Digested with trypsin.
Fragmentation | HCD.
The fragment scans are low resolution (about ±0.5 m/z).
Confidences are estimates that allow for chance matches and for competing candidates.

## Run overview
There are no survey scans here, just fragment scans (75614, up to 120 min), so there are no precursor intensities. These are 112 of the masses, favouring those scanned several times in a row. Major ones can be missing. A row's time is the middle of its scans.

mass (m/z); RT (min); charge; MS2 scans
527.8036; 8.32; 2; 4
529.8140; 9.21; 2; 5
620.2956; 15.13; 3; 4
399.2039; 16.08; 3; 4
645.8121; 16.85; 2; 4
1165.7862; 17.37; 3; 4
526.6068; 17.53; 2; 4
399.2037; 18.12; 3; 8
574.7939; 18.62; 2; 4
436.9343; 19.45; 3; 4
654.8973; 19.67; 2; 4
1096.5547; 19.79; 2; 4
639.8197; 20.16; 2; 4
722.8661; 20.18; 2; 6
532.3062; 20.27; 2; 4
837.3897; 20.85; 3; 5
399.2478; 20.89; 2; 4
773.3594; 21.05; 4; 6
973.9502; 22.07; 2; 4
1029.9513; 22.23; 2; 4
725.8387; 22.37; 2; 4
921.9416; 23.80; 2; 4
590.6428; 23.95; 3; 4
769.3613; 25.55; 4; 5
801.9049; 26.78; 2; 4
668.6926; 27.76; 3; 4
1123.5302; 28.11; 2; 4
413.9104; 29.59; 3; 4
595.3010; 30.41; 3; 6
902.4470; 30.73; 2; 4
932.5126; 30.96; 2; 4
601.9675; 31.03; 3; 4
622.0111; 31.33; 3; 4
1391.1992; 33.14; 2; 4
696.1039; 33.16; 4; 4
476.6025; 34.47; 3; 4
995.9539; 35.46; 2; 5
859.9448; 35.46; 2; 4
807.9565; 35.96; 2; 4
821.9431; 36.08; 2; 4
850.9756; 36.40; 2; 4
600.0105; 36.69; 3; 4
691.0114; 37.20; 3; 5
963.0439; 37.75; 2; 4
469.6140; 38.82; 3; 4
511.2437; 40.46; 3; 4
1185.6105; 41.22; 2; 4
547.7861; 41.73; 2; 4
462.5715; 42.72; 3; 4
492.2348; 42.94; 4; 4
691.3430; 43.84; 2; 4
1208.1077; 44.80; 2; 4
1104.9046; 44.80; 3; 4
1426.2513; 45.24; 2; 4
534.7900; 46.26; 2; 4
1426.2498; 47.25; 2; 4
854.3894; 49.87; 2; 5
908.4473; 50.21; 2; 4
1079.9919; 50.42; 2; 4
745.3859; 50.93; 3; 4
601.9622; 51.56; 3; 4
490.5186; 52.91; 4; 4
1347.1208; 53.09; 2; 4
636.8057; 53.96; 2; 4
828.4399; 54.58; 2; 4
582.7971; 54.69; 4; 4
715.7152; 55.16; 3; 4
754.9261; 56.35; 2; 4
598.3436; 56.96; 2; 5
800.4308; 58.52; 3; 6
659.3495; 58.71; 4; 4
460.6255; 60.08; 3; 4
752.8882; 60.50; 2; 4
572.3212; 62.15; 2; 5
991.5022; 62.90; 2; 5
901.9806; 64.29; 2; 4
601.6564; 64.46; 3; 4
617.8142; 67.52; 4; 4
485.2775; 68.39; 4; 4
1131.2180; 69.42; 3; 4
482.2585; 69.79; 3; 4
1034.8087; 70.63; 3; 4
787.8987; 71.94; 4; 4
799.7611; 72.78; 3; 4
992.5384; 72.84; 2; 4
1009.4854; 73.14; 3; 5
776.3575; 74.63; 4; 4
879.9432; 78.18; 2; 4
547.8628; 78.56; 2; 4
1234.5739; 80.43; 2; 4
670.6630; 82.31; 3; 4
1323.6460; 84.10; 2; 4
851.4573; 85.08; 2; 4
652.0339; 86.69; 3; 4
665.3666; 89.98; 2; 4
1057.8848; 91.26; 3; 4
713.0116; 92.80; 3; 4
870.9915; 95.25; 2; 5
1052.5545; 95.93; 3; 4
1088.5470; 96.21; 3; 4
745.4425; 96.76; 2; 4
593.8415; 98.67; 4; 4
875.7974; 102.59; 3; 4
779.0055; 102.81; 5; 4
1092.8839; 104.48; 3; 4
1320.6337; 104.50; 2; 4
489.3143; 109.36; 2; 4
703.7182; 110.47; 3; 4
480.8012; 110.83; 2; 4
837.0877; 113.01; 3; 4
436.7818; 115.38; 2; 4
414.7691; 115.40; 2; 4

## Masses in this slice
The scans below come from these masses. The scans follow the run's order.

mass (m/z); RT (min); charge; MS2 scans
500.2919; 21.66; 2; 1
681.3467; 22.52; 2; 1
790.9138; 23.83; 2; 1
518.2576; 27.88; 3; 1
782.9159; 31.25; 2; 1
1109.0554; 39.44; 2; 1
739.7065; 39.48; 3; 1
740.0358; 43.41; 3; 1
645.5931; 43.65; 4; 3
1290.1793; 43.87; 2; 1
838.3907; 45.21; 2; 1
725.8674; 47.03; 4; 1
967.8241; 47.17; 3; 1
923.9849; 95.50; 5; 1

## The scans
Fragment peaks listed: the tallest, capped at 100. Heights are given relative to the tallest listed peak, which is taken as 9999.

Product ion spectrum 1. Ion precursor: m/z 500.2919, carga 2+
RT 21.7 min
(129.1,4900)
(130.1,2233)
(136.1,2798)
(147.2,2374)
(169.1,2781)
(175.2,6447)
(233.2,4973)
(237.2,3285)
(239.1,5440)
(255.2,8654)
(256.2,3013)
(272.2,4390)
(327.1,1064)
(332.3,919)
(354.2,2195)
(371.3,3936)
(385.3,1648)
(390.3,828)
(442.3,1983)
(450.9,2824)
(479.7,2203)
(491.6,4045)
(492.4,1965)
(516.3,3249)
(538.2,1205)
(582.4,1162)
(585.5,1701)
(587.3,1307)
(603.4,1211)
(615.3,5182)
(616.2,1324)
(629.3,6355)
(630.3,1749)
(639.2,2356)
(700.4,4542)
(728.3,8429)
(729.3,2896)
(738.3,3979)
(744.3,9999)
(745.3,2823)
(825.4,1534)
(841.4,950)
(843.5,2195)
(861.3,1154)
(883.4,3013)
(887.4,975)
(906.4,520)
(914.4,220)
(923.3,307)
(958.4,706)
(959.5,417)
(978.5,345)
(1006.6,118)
Suggested sequence: VRDIMIPR - 99%
Fragment ions:
y1	175.2
y2	272.2
y3	385.3
y4	516.3
y5	629.3
y6	744.3
y7(2+)	450.9
b3	371.3
b5	615.3
b6	728.3
b7	825.4
y2-NH3	255.2
b2-NH3	239.1
b3-NH3	354.2
a5	587.3
precursor-H2O(2+)	491.6
b5 M+1	616.2
y5 M+1	630.3
b6 M+1	729.3
y6 M+1	745.3

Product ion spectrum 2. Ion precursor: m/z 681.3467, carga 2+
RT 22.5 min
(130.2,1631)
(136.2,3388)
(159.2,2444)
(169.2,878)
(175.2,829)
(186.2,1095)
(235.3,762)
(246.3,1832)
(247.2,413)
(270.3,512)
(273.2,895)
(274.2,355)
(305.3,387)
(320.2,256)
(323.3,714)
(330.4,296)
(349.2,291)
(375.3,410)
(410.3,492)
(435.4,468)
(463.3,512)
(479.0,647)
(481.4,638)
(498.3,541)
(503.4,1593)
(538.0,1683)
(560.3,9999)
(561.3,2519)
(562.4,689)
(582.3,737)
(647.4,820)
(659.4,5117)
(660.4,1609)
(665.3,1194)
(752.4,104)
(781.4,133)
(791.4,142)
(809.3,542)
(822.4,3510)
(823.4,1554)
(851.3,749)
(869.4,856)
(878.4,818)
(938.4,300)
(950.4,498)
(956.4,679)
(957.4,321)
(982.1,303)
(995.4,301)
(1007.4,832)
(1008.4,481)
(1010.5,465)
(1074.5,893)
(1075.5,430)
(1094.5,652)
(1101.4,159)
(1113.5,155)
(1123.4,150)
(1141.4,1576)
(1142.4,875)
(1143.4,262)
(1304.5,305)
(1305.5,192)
Suggested sequence: unidentified

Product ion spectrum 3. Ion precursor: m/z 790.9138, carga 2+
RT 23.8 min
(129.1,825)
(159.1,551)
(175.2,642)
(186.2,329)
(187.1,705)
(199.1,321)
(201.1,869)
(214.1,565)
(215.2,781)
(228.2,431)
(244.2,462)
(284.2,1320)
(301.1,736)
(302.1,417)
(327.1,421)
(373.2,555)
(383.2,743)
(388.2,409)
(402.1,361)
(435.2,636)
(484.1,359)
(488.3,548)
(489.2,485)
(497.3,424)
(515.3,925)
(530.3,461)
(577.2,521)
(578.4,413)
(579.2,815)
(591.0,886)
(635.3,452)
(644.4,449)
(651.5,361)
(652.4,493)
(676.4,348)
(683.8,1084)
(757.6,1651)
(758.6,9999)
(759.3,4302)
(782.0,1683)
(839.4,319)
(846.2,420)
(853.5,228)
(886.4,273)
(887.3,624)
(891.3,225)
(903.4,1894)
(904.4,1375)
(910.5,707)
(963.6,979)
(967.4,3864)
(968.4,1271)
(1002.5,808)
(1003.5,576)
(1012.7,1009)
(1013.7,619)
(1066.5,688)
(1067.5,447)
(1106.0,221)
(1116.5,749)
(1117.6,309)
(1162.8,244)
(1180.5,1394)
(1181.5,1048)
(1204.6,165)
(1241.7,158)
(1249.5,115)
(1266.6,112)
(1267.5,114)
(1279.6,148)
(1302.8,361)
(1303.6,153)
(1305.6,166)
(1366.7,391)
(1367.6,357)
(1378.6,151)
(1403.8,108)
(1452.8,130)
Suggested sequence: ITSVNVGGM[+15.9949]AFRQGK - 99%
Fragment ions:
y4	488.3
y5	635.3
y7	853.5
y8	910.5
y9	967.4
y10	1066.5
y11	1180.5
y11(2+)	591.0
y13	1366.7
y13(2+)	683.8
b2	215.2
b5	515.3
y1-H2O	129.1
y2-H2O	186.2
b3-H2O	284.2
b4-H2O	383.2
b5-H2O	497.3
a4	373.2
precursor-H2O(2+)	782.0
y9 M+1	968.4
y10 M+1	1067.5
y11 M+1	1181.5
y13 M+1	1367.6

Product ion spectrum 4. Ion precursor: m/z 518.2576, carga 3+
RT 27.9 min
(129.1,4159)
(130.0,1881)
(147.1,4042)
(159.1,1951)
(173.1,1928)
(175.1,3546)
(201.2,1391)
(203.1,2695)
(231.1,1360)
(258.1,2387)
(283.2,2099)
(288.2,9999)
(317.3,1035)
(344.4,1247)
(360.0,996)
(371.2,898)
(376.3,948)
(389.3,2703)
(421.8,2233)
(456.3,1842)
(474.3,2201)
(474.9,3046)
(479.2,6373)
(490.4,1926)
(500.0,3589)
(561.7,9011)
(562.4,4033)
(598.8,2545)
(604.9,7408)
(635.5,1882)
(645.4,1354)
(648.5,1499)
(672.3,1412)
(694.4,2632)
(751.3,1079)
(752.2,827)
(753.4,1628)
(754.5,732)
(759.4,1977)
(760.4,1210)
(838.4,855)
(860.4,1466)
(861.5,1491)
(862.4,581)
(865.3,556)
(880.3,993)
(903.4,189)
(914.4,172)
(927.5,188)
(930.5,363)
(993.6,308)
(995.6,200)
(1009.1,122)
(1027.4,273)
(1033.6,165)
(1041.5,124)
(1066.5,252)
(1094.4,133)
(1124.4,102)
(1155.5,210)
Suggested sequence: QEM[+15.9949]EAFNKKAANR - 45%; alternatively SLGIIM[+15.9949]GYIDDPDK - 10%
The evidence is split between these peptides.
Fragment ions, taking the likeliest candidate:
y1	175.1
y3	360.0
y6(2+)	344.4
y8(2+)	474.9
y11(2+)	648.5
b2	258.1
b9(2+)	561.7

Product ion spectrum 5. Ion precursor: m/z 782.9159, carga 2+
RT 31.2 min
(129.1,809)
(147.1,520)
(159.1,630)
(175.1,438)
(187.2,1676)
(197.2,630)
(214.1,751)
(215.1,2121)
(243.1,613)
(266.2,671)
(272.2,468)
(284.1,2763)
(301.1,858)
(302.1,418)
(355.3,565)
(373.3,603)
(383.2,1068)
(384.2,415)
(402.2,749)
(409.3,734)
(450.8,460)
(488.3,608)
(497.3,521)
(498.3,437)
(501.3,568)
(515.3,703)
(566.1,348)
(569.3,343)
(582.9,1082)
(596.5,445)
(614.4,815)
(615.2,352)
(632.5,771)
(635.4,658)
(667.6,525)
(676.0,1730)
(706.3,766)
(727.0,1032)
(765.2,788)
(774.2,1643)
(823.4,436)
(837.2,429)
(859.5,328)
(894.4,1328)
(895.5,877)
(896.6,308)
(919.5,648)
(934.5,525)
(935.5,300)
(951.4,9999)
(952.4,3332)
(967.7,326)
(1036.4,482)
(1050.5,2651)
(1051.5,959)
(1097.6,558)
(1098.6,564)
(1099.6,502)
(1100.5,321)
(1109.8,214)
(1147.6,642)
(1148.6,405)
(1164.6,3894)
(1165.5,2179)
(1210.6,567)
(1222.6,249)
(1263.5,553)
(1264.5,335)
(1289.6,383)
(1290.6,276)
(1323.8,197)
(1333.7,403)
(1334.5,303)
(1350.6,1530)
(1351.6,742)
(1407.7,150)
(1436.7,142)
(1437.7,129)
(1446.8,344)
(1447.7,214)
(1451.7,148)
Relative to scan 3, the neutral mass is about 16.00 Da lighter. Recurring here: scan 3's b2, b5, y4 and y5. Shifted by that mass, divided by the ion's charge: that scan's y8 to 894.4, y9 to 951.4, y10 to 1050.5, y11 to 1164.6, y11(2+) to 582.9.
Suggested sequence: ITSVNVGGMAFRQGK - 99%
Fragment ions:
y1	147.1
y4	488.3
y5	635.4
y6	706.3
y8	894.4
y9	951.4
y10	1050.5
y11	1164.6
y11(2+)	582.9
y12	1263.5
y12(2+)	632.5
y13	1350.6
y13(2+)	676.0
y14	1451.7
b2	215.1
b3	302.1
b5	515.3
b6	614.4
b9	859.5
y1-H2O	129.1
y9-NH3	934.5
y11-NH3	1147.6
b2-H2O	197.2
b3-H2O	284.1
b4-H2O	383.2
b5-H2O	497.3
a2	187.2
a4	373.3
precursor-H2O(2+)	774.2
b6 M+1	615.2
y8 M+1	895.5
y9-NH3 M+1	935.5
y9 M+1	952.4
y10 M+1	1051.5
y11-NH3 M+1	1148.6
y11 M+1	1165.5
y12 M+1	1264.5
y13 M+1	1351.6

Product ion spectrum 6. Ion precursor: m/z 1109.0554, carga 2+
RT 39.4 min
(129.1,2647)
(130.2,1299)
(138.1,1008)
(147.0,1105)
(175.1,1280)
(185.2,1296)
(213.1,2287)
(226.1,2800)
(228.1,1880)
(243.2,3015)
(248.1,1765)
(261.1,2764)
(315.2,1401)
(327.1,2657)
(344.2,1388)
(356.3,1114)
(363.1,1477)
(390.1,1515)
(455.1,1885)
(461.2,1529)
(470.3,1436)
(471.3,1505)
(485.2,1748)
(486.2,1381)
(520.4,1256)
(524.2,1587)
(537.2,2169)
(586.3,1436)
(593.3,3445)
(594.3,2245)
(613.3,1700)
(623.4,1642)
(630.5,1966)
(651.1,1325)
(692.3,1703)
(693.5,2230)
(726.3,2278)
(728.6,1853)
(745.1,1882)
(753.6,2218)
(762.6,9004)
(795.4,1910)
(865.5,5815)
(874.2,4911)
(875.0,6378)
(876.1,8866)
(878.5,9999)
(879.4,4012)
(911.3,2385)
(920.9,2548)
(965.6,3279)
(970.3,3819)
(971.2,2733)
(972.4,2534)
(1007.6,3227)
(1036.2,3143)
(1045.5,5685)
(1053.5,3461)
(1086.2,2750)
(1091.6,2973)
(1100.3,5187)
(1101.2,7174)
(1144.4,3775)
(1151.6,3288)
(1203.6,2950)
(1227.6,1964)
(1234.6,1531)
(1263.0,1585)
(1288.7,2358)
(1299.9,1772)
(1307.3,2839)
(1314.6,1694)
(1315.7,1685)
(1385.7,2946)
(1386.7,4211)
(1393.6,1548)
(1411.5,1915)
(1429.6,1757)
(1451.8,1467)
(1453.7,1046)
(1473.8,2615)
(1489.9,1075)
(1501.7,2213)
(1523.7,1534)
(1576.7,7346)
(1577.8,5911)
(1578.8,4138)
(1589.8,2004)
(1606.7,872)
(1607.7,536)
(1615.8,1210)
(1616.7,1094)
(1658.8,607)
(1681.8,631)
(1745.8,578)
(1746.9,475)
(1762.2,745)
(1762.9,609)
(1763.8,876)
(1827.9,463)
Suggested sequence: VLNQFDDAGIVTRHNFEGGK - 99%
Fragment ions:
y1	147.0
y3	261.1
y4	390.1
y5	537.2
y6	651.1
y9	1045.5
y10	1144.4
y12	1314.6
y13	1385.7
y13(2+)	693.5
y15	1615.8
y16	1762.9
b2	213.1
b3	327.1
b4	455.1
b13	1429.6
b16	1827.9
b18(2+)	1007.6
b19(2+)	1036.2
y1-H2O	129.1
y3-H2O	243.2
y16-NH3	1745.8
a2	185.2
precursor-H2O(2+)	1100.3
y12 M+1	1315.7
y15 M+1	1616.7
y16-NH3 M+1	1746.9

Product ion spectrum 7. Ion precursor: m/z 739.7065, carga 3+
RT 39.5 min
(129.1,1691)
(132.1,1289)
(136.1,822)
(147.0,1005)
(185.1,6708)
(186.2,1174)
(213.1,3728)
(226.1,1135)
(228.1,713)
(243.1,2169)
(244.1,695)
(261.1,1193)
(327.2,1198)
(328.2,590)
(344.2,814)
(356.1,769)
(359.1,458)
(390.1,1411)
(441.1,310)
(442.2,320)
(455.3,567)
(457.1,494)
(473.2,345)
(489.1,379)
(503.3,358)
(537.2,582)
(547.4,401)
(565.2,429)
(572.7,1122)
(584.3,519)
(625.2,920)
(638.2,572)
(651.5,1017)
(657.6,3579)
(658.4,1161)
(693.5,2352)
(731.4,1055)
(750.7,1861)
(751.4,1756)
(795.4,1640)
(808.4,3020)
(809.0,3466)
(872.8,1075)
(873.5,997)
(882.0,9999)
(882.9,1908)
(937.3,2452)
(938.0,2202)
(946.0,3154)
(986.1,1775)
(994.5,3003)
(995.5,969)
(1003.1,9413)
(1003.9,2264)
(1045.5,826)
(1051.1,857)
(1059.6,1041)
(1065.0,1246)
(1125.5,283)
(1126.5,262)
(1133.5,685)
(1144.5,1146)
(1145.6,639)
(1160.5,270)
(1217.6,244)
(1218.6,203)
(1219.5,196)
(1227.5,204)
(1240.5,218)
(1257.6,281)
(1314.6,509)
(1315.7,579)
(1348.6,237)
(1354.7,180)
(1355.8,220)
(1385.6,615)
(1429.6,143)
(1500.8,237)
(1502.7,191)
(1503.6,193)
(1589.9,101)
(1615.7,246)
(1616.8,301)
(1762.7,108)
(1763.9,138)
The same neutral mass as scan 6, at another charge and at about the same time. Shared peaks include scan 6's y6, y9, y10, y12, y13, y13(2+), y15 and y16.
Suggested sequence: VLNQFDDAGIVTRHNFEGGK - 99%
Fragment ions:
y1	147.0
y3	261.1
y4	390.1
y6	651.5
y9	1045.5
y10	1144.5
y10(2+)	572.7
y11	1257.6
y12	1314.6
y12(2+)	657.6
y13	1385.6
y13(2+)	693.5
y14	1500.8
y14(2+)	750.7
y15	1615.7
y15(2+)	808.4
y16	1762.7
y16(2+)	882.0
y17(2+)	946.0
y18(2+)	1003.1
y19(2+)	1059.6
b2	213.1
b3	327.2
b4	455.3
b13	1429.6
y1-H2O	129.1
y3-H2O	243.1
y11-NH3	1240.5
y16-H2O(2+)	872.8
b5-H2O	584.3
a2	185.1
y18-NH3(2+) or y18-H2O(2+)	994.5
y10 M+1	1145.6
y15 M+1	1616.8
y16 M+1	1763.9

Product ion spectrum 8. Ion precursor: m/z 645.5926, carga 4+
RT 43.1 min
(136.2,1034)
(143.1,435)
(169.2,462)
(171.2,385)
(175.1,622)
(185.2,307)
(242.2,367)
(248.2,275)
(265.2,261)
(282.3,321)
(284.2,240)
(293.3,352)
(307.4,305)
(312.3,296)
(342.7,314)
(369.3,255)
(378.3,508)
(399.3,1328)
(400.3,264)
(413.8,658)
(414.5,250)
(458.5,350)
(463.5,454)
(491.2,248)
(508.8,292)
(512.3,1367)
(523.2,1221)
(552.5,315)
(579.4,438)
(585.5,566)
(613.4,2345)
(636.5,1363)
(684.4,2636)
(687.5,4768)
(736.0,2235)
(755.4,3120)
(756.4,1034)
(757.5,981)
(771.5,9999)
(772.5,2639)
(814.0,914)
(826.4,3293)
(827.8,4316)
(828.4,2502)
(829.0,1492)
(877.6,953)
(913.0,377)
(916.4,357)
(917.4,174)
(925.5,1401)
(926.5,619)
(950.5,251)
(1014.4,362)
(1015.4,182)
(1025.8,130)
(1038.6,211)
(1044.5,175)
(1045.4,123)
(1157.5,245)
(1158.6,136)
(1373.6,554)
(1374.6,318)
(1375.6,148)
Suggested sequence: YELHHHVQITDPAIVAAATLSHR - 99%
Fragment ions:
y1	175.1
y2	312.3
y3	399.3
y4	512.3
y5	613.4
y5(2+)	307.4
y6	684.4
y6(2+)	342.7
y7	755.4
y8	826.4
y8(2+)	413.8
y9	925.5
y9(2+)	463.5
y10	1038.6
y18(2+)	950.5
b7	916.4
b8	1044.5
b8(2+)	523.2
b9	1157.5
b11	1373.6
b11(2+)	687.5
b12(2+)	736.0
b13(2+)	771.5
b14(2+)	827.8
b15(2+)	877.6
b16(2+)	913.0
a2	265.2
immonium Y	136.2
y3 M+1	400.3
y7 M+1	756.4
b7 M+1	917.4
y9 M+1	926.5
b8 M+1	1045.4
b9 M+1	1158.6
b11 M+1	1374.6

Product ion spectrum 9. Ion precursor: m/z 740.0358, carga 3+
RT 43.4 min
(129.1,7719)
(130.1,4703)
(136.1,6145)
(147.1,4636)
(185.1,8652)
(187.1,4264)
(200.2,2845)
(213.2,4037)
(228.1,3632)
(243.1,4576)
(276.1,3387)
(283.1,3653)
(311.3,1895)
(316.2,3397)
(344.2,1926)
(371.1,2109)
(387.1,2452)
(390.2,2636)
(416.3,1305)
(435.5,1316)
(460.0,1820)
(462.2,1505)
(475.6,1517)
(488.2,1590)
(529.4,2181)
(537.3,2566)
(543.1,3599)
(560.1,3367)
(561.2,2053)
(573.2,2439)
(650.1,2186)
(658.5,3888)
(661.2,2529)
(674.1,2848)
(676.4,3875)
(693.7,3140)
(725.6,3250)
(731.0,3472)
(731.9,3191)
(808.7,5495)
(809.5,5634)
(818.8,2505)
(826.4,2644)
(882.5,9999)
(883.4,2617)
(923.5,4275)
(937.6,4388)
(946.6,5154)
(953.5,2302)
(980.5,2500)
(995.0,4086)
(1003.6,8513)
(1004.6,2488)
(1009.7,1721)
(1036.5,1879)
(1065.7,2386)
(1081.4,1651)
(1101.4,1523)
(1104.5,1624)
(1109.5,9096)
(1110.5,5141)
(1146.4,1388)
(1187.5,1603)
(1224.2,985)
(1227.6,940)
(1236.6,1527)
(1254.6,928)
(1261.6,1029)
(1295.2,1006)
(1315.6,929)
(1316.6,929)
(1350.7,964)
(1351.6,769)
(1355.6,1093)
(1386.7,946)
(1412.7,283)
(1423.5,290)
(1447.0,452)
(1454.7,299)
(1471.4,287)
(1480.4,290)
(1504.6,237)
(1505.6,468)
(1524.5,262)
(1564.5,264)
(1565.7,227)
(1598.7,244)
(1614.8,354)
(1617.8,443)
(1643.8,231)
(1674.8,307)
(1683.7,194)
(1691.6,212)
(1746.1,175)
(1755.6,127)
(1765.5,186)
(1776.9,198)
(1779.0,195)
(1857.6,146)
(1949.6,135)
Against scan 7, the neutral mass is about 0.99 Da heavier. The peaks in common include that scan's b2, y1, y4, y13(2+), y15(2+) and y16(2+).
Suggested sequence: VLNQFDDAGIVTRHN[+0.9840]FEGGK - 90%
Fragment ions:
y1	147.1
y4	390.2
y5	537.3
y10(2+)	573.2
y12	1315.6
y12(2+)	658.5
y13	1386.7
y13(2+)	693.7
y15(2+)	808.7
y16(2+)	882.5
y17(2+)	946.6
y18(2+)	1003.6
b2	213.2
b19(2+)	1036.5
y1-H2O	129.1
y3-H2O	243.1
y15-H2O	1598.7
b13-NH3	1412.7
a2	185.1
y12 M+1	1316.6

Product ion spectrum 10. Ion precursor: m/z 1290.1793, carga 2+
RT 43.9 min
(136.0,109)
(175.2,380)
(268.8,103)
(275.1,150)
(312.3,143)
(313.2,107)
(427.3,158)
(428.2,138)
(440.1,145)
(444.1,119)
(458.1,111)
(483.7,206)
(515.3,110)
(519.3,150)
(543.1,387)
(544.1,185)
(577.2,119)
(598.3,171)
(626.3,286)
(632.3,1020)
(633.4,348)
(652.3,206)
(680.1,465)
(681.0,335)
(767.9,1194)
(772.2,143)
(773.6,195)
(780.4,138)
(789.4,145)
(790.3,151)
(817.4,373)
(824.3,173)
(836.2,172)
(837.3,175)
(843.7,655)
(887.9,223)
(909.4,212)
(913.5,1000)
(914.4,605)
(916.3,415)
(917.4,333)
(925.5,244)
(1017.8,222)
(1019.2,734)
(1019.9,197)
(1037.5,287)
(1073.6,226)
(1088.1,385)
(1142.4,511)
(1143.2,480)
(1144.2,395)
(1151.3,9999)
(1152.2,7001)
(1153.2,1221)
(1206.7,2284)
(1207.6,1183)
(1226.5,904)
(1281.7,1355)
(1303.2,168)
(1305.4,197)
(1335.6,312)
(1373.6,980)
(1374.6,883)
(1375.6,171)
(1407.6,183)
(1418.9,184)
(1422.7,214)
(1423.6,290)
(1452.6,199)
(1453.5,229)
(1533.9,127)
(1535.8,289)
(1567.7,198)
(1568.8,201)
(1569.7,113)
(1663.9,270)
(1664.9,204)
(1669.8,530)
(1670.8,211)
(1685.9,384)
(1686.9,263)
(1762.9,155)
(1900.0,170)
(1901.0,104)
Same neutral mass as scan 8, in a different charge state. Shared peaks include scan 8's b7, b11, b16(2+), y1 and y9.
Suggested sequence: YELHHHVQITDPAIVAAATLSHR - 99%
Fragment ions:
y1	175.2
y9	925.5
y12	1206.7
y14	1422.7
y15	1535.8
y16	1663.9
y19(2+)	1019.2
b4	543.1
b5	680.1
b6	817.4
b7	916.3
b11	1373.6
b16(2+)	913.5
b12-NH3	1453.5
a5	652.3
b4 M+1	544.1
y12 M+1	1207.6
b11 M+1	1374.6
y16 M+1	1664.9

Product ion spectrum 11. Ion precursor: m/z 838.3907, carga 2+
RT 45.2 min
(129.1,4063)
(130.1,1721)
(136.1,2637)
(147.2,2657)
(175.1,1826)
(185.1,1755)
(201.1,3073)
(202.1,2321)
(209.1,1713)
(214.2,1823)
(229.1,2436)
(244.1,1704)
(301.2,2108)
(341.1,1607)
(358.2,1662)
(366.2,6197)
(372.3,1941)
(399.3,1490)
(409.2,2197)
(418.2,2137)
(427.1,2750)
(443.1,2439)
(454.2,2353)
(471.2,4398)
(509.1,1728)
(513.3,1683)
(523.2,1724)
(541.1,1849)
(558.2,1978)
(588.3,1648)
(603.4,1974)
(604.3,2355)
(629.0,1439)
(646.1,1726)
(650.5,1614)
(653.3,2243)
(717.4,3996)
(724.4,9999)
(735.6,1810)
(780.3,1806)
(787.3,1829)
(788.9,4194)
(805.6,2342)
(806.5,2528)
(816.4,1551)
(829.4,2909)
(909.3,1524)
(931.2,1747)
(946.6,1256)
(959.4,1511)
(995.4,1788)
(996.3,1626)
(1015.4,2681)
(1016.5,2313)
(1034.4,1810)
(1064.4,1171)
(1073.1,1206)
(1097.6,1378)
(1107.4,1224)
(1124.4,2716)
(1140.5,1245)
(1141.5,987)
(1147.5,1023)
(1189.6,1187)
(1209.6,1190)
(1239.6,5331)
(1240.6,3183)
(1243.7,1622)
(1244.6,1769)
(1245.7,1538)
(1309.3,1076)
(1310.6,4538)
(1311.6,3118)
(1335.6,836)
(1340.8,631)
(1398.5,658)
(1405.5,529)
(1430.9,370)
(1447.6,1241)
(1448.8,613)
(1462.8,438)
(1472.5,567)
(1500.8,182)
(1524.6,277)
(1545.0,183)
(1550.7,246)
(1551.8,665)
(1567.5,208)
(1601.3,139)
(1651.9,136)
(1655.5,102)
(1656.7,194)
Suggested sequence: VEHADEYDLWGSRV - 99%
Fragment ions:
y4	418.2
y5	604.3
y6	717.4
y8	995.4
y9	1124.4
y10	1239.6
y11	1310.6
y12	1447.6
y12(2+)	724.4
y13(2+)	788.9
b2	229.1
b3	366.2
b8	959.4
b8-H2O(2+)	471.2
a2	201.1
a4	409.2
a6	653.3
a7	816.4
precursor-H2O(2+)	829.4
immonium Y	136.1
y10 M+1	1240.6
y11 M+1	1311.6
y12 M+1	1448.8

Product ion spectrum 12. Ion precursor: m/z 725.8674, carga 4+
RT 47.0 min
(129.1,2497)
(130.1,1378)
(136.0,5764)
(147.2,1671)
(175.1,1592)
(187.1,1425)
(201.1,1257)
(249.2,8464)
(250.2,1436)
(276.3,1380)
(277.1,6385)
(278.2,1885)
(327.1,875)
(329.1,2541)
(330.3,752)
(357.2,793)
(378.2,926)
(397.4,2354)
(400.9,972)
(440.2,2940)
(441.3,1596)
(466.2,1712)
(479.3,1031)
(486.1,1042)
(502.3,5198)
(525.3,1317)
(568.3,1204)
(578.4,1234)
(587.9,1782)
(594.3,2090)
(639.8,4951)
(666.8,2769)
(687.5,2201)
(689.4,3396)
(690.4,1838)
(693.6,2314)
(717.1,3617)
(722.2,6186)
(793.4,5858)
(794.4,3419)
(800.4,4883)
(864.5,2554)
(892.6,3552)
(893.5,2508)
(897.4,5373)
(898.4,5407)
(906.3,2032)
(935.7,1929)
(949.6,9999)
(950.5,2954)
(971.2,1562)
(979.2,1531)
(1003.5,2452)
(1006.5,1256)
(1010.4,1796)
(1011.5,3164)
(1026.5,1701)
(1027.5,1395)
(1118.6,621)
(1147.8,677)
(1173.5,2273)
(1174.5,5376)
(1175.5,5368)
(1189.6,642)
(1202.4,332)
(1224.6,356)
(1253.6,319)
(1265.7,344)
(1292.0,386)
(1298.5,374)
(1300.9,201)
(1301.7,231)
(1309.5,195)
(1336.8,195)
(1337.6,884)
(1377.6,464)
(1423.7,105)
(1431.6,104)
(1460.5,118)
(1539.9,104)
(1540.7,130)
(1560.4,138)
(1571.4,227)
Suggested sequence: [+42.0106]-NAAFKLLPEHDVAYDGNPLAQQHGPR - 55%; alternatively NAAFK[+42.0106]LLPEHDVAYDGNPLAQQHGPR - 10%
The peaks do not settle the modification site.
Fragment ions, taking the likeliest candidate:
y1	175.1
y3	329.1
y4	466.2
y5	594.3
y6	722.2
y7	793.4
y7(2+)	397.4
y8	906.3
y9	1003.5
y9(2+)	502.3
y11	1174.5
y11(2+)	587.9
y23(2+)	1301.7
y24(2+)	1337.6
b6	687.5
b7	800.4
b7(2+)	400.9
b8	897.4
b9	1026.5
b11(2+)	639.8
b12	1377.6
b12(2+)	689.4
b16(2+)	892.6
b17(2+)	949.6
b13-NH3	1431.6
a1	129.1
immonium Y	136.0
y7 M+1	794.4
b9 M+1	1027.5

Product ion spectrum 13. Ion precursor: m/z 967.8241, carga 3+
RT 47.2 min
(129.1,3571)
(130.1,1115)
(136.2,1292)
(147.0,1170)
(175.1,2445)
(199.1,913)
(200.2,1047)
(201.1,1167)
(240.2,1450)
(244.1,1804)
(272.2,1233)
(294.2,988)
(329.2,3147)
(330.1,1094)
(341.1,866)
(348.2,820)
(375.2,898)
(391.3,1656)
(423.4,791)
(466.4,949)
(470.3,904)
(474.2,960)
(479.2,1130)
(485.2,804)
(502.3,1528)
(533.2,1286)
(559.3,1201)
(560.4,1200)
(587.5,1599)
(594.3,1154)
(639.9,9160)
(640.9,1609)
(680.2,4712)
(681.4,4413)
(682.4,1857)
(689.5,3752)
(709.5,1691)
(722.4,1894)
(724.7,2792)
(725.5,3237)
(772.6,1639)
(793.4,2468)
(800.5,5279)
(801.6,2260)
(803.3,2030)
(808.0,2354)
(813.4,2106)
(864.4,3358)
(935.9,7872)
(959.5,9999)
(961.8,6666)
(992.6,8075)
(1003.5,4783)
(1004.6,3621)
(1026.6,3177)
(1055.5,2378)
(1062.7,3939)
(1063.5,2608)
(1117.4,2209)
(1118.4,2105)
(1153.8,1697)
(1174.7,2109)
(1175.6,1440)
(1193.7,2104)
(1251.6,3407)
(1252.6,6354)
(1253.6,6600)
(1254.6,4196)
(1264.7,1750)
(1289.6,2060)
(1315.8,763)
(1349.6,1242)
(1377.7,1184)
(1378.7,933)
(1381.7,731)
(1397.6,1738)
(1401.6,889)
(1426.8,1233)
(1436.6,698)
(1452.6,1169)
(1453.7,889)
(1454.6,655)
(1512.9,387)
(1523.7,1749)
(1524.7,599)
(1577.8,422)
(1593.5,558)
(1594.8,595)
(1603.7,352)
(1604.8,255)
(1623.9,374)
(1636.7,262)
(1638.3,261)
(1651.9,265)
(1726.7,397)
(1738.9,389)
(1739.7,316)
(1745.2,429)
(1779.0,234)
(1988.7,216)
Suggested sequence: NAAFK[+43.0058]LLPEHDVAYDGNPLAQQHGPR - 30%; alternatively [+43.0058]-NAAFKLLPEHDVAYDGNPLAQQHGPR - 15%
The peaks do not settle the modification site.
Fragment ions, taking the likeliest candidate:
y1	175.1
y2	272.2
y3	329.2
y4	466.4
y5	594.3
y6	722.4
y7	793.4
y9	1003.5
y9(2+)	502.3
y10	1117.4
y10(2+)	559.3
y11	1174.7
y12	1289.6
y13	1452.6
y13(3+)	485.2
y14	1523.7
b3(2+)	129.1
b13(2+)	725.5
b15(2+)	864.4
b19(2+)	1055.5
b24(2+)	1315.8
b3-NH3	240.2
b14-H2O	1594.8
precursor-H2O(3+)	961.8
immonium Y	136.2
y9 M+1	1004.6
y11 M+1	1175.6
y13 M+1	1453.7
y14 M+1	1524.7

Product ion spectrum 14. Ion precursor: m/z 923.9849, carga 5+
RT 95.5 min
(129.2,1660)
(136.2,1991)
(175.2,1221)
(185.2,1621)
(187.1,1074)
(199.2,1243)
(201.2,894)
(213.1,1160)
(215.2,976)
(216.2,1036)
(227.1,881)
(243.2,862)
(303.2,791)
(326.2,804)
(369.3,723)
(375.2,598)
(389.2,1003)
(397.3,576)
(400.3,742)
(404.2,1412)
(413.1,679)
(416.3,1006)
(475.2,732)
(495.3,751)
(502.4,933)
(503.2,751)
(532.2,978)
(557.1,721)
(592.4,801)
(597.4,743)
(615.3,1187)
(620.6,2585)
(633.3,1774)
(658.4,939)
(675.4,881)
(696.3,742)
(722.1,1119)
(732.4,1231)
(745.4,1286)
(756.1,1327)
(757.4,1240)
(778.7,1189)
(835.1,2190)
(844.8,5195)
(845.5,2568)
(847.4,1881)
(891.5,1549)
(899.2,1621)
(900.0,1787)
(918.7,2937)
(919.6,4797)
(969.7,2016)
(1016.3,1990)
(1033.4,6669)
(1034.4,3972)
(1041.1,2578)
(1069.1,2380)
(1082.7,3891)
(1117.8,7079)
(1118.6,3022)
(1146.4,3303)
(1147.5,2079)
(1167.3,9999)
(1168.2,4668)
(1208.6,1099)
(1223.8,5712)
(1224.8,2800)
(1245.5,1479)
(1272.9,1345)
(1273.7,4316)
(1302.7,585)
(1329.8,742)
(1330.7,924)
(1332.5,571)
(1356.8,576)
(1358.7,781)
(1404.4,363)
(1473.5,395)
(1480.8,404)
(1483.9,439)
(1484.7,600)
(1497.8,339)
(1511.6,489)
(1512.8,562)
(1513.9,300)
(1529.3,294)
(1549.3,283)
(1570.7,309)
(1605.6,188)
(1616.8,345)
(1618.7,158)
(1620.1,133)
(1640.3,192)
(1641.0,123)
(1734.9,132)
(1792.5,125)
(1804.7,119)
Suggested sequence: unknown

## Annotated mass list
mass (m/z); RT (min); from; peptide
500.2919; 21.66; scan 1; VRDIMIPR
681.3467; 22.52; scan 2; not assigned
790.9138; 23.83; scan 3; ITSVNVGGM[+15.9949]AFRQGK
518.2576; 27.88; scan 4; QEM[+15.9949]EAFNKKAANR (only a guess)
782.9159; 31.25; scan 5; ITSVNVGGMAFRQGK
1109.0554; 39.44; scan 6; VLNQFDDAGIVTRHNFEGGK
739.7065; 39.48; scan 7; VLNQFDDAGIVTRHNFEGGK
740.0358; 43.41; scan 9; VLNQFDDAGIVTRHN[+0.9840]FEGGK
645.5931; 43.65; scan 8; YELHHHVQITDPAIVAAATLSHR
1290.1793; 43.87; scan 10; YELHHHVQITDPAIVAAATLSHR
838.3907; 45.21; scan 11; VEHADEYDLWGSRV
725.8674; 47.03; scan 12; [+42.0106]-NAAFKLLPEHDVAYDGNPLAQQHGPR (uncertain)
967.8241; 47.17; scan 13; NAAFK[+43.0058]LLPEHDVAYDGNPLAQQHGPR (only a guess)
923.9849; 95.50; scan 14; not assigned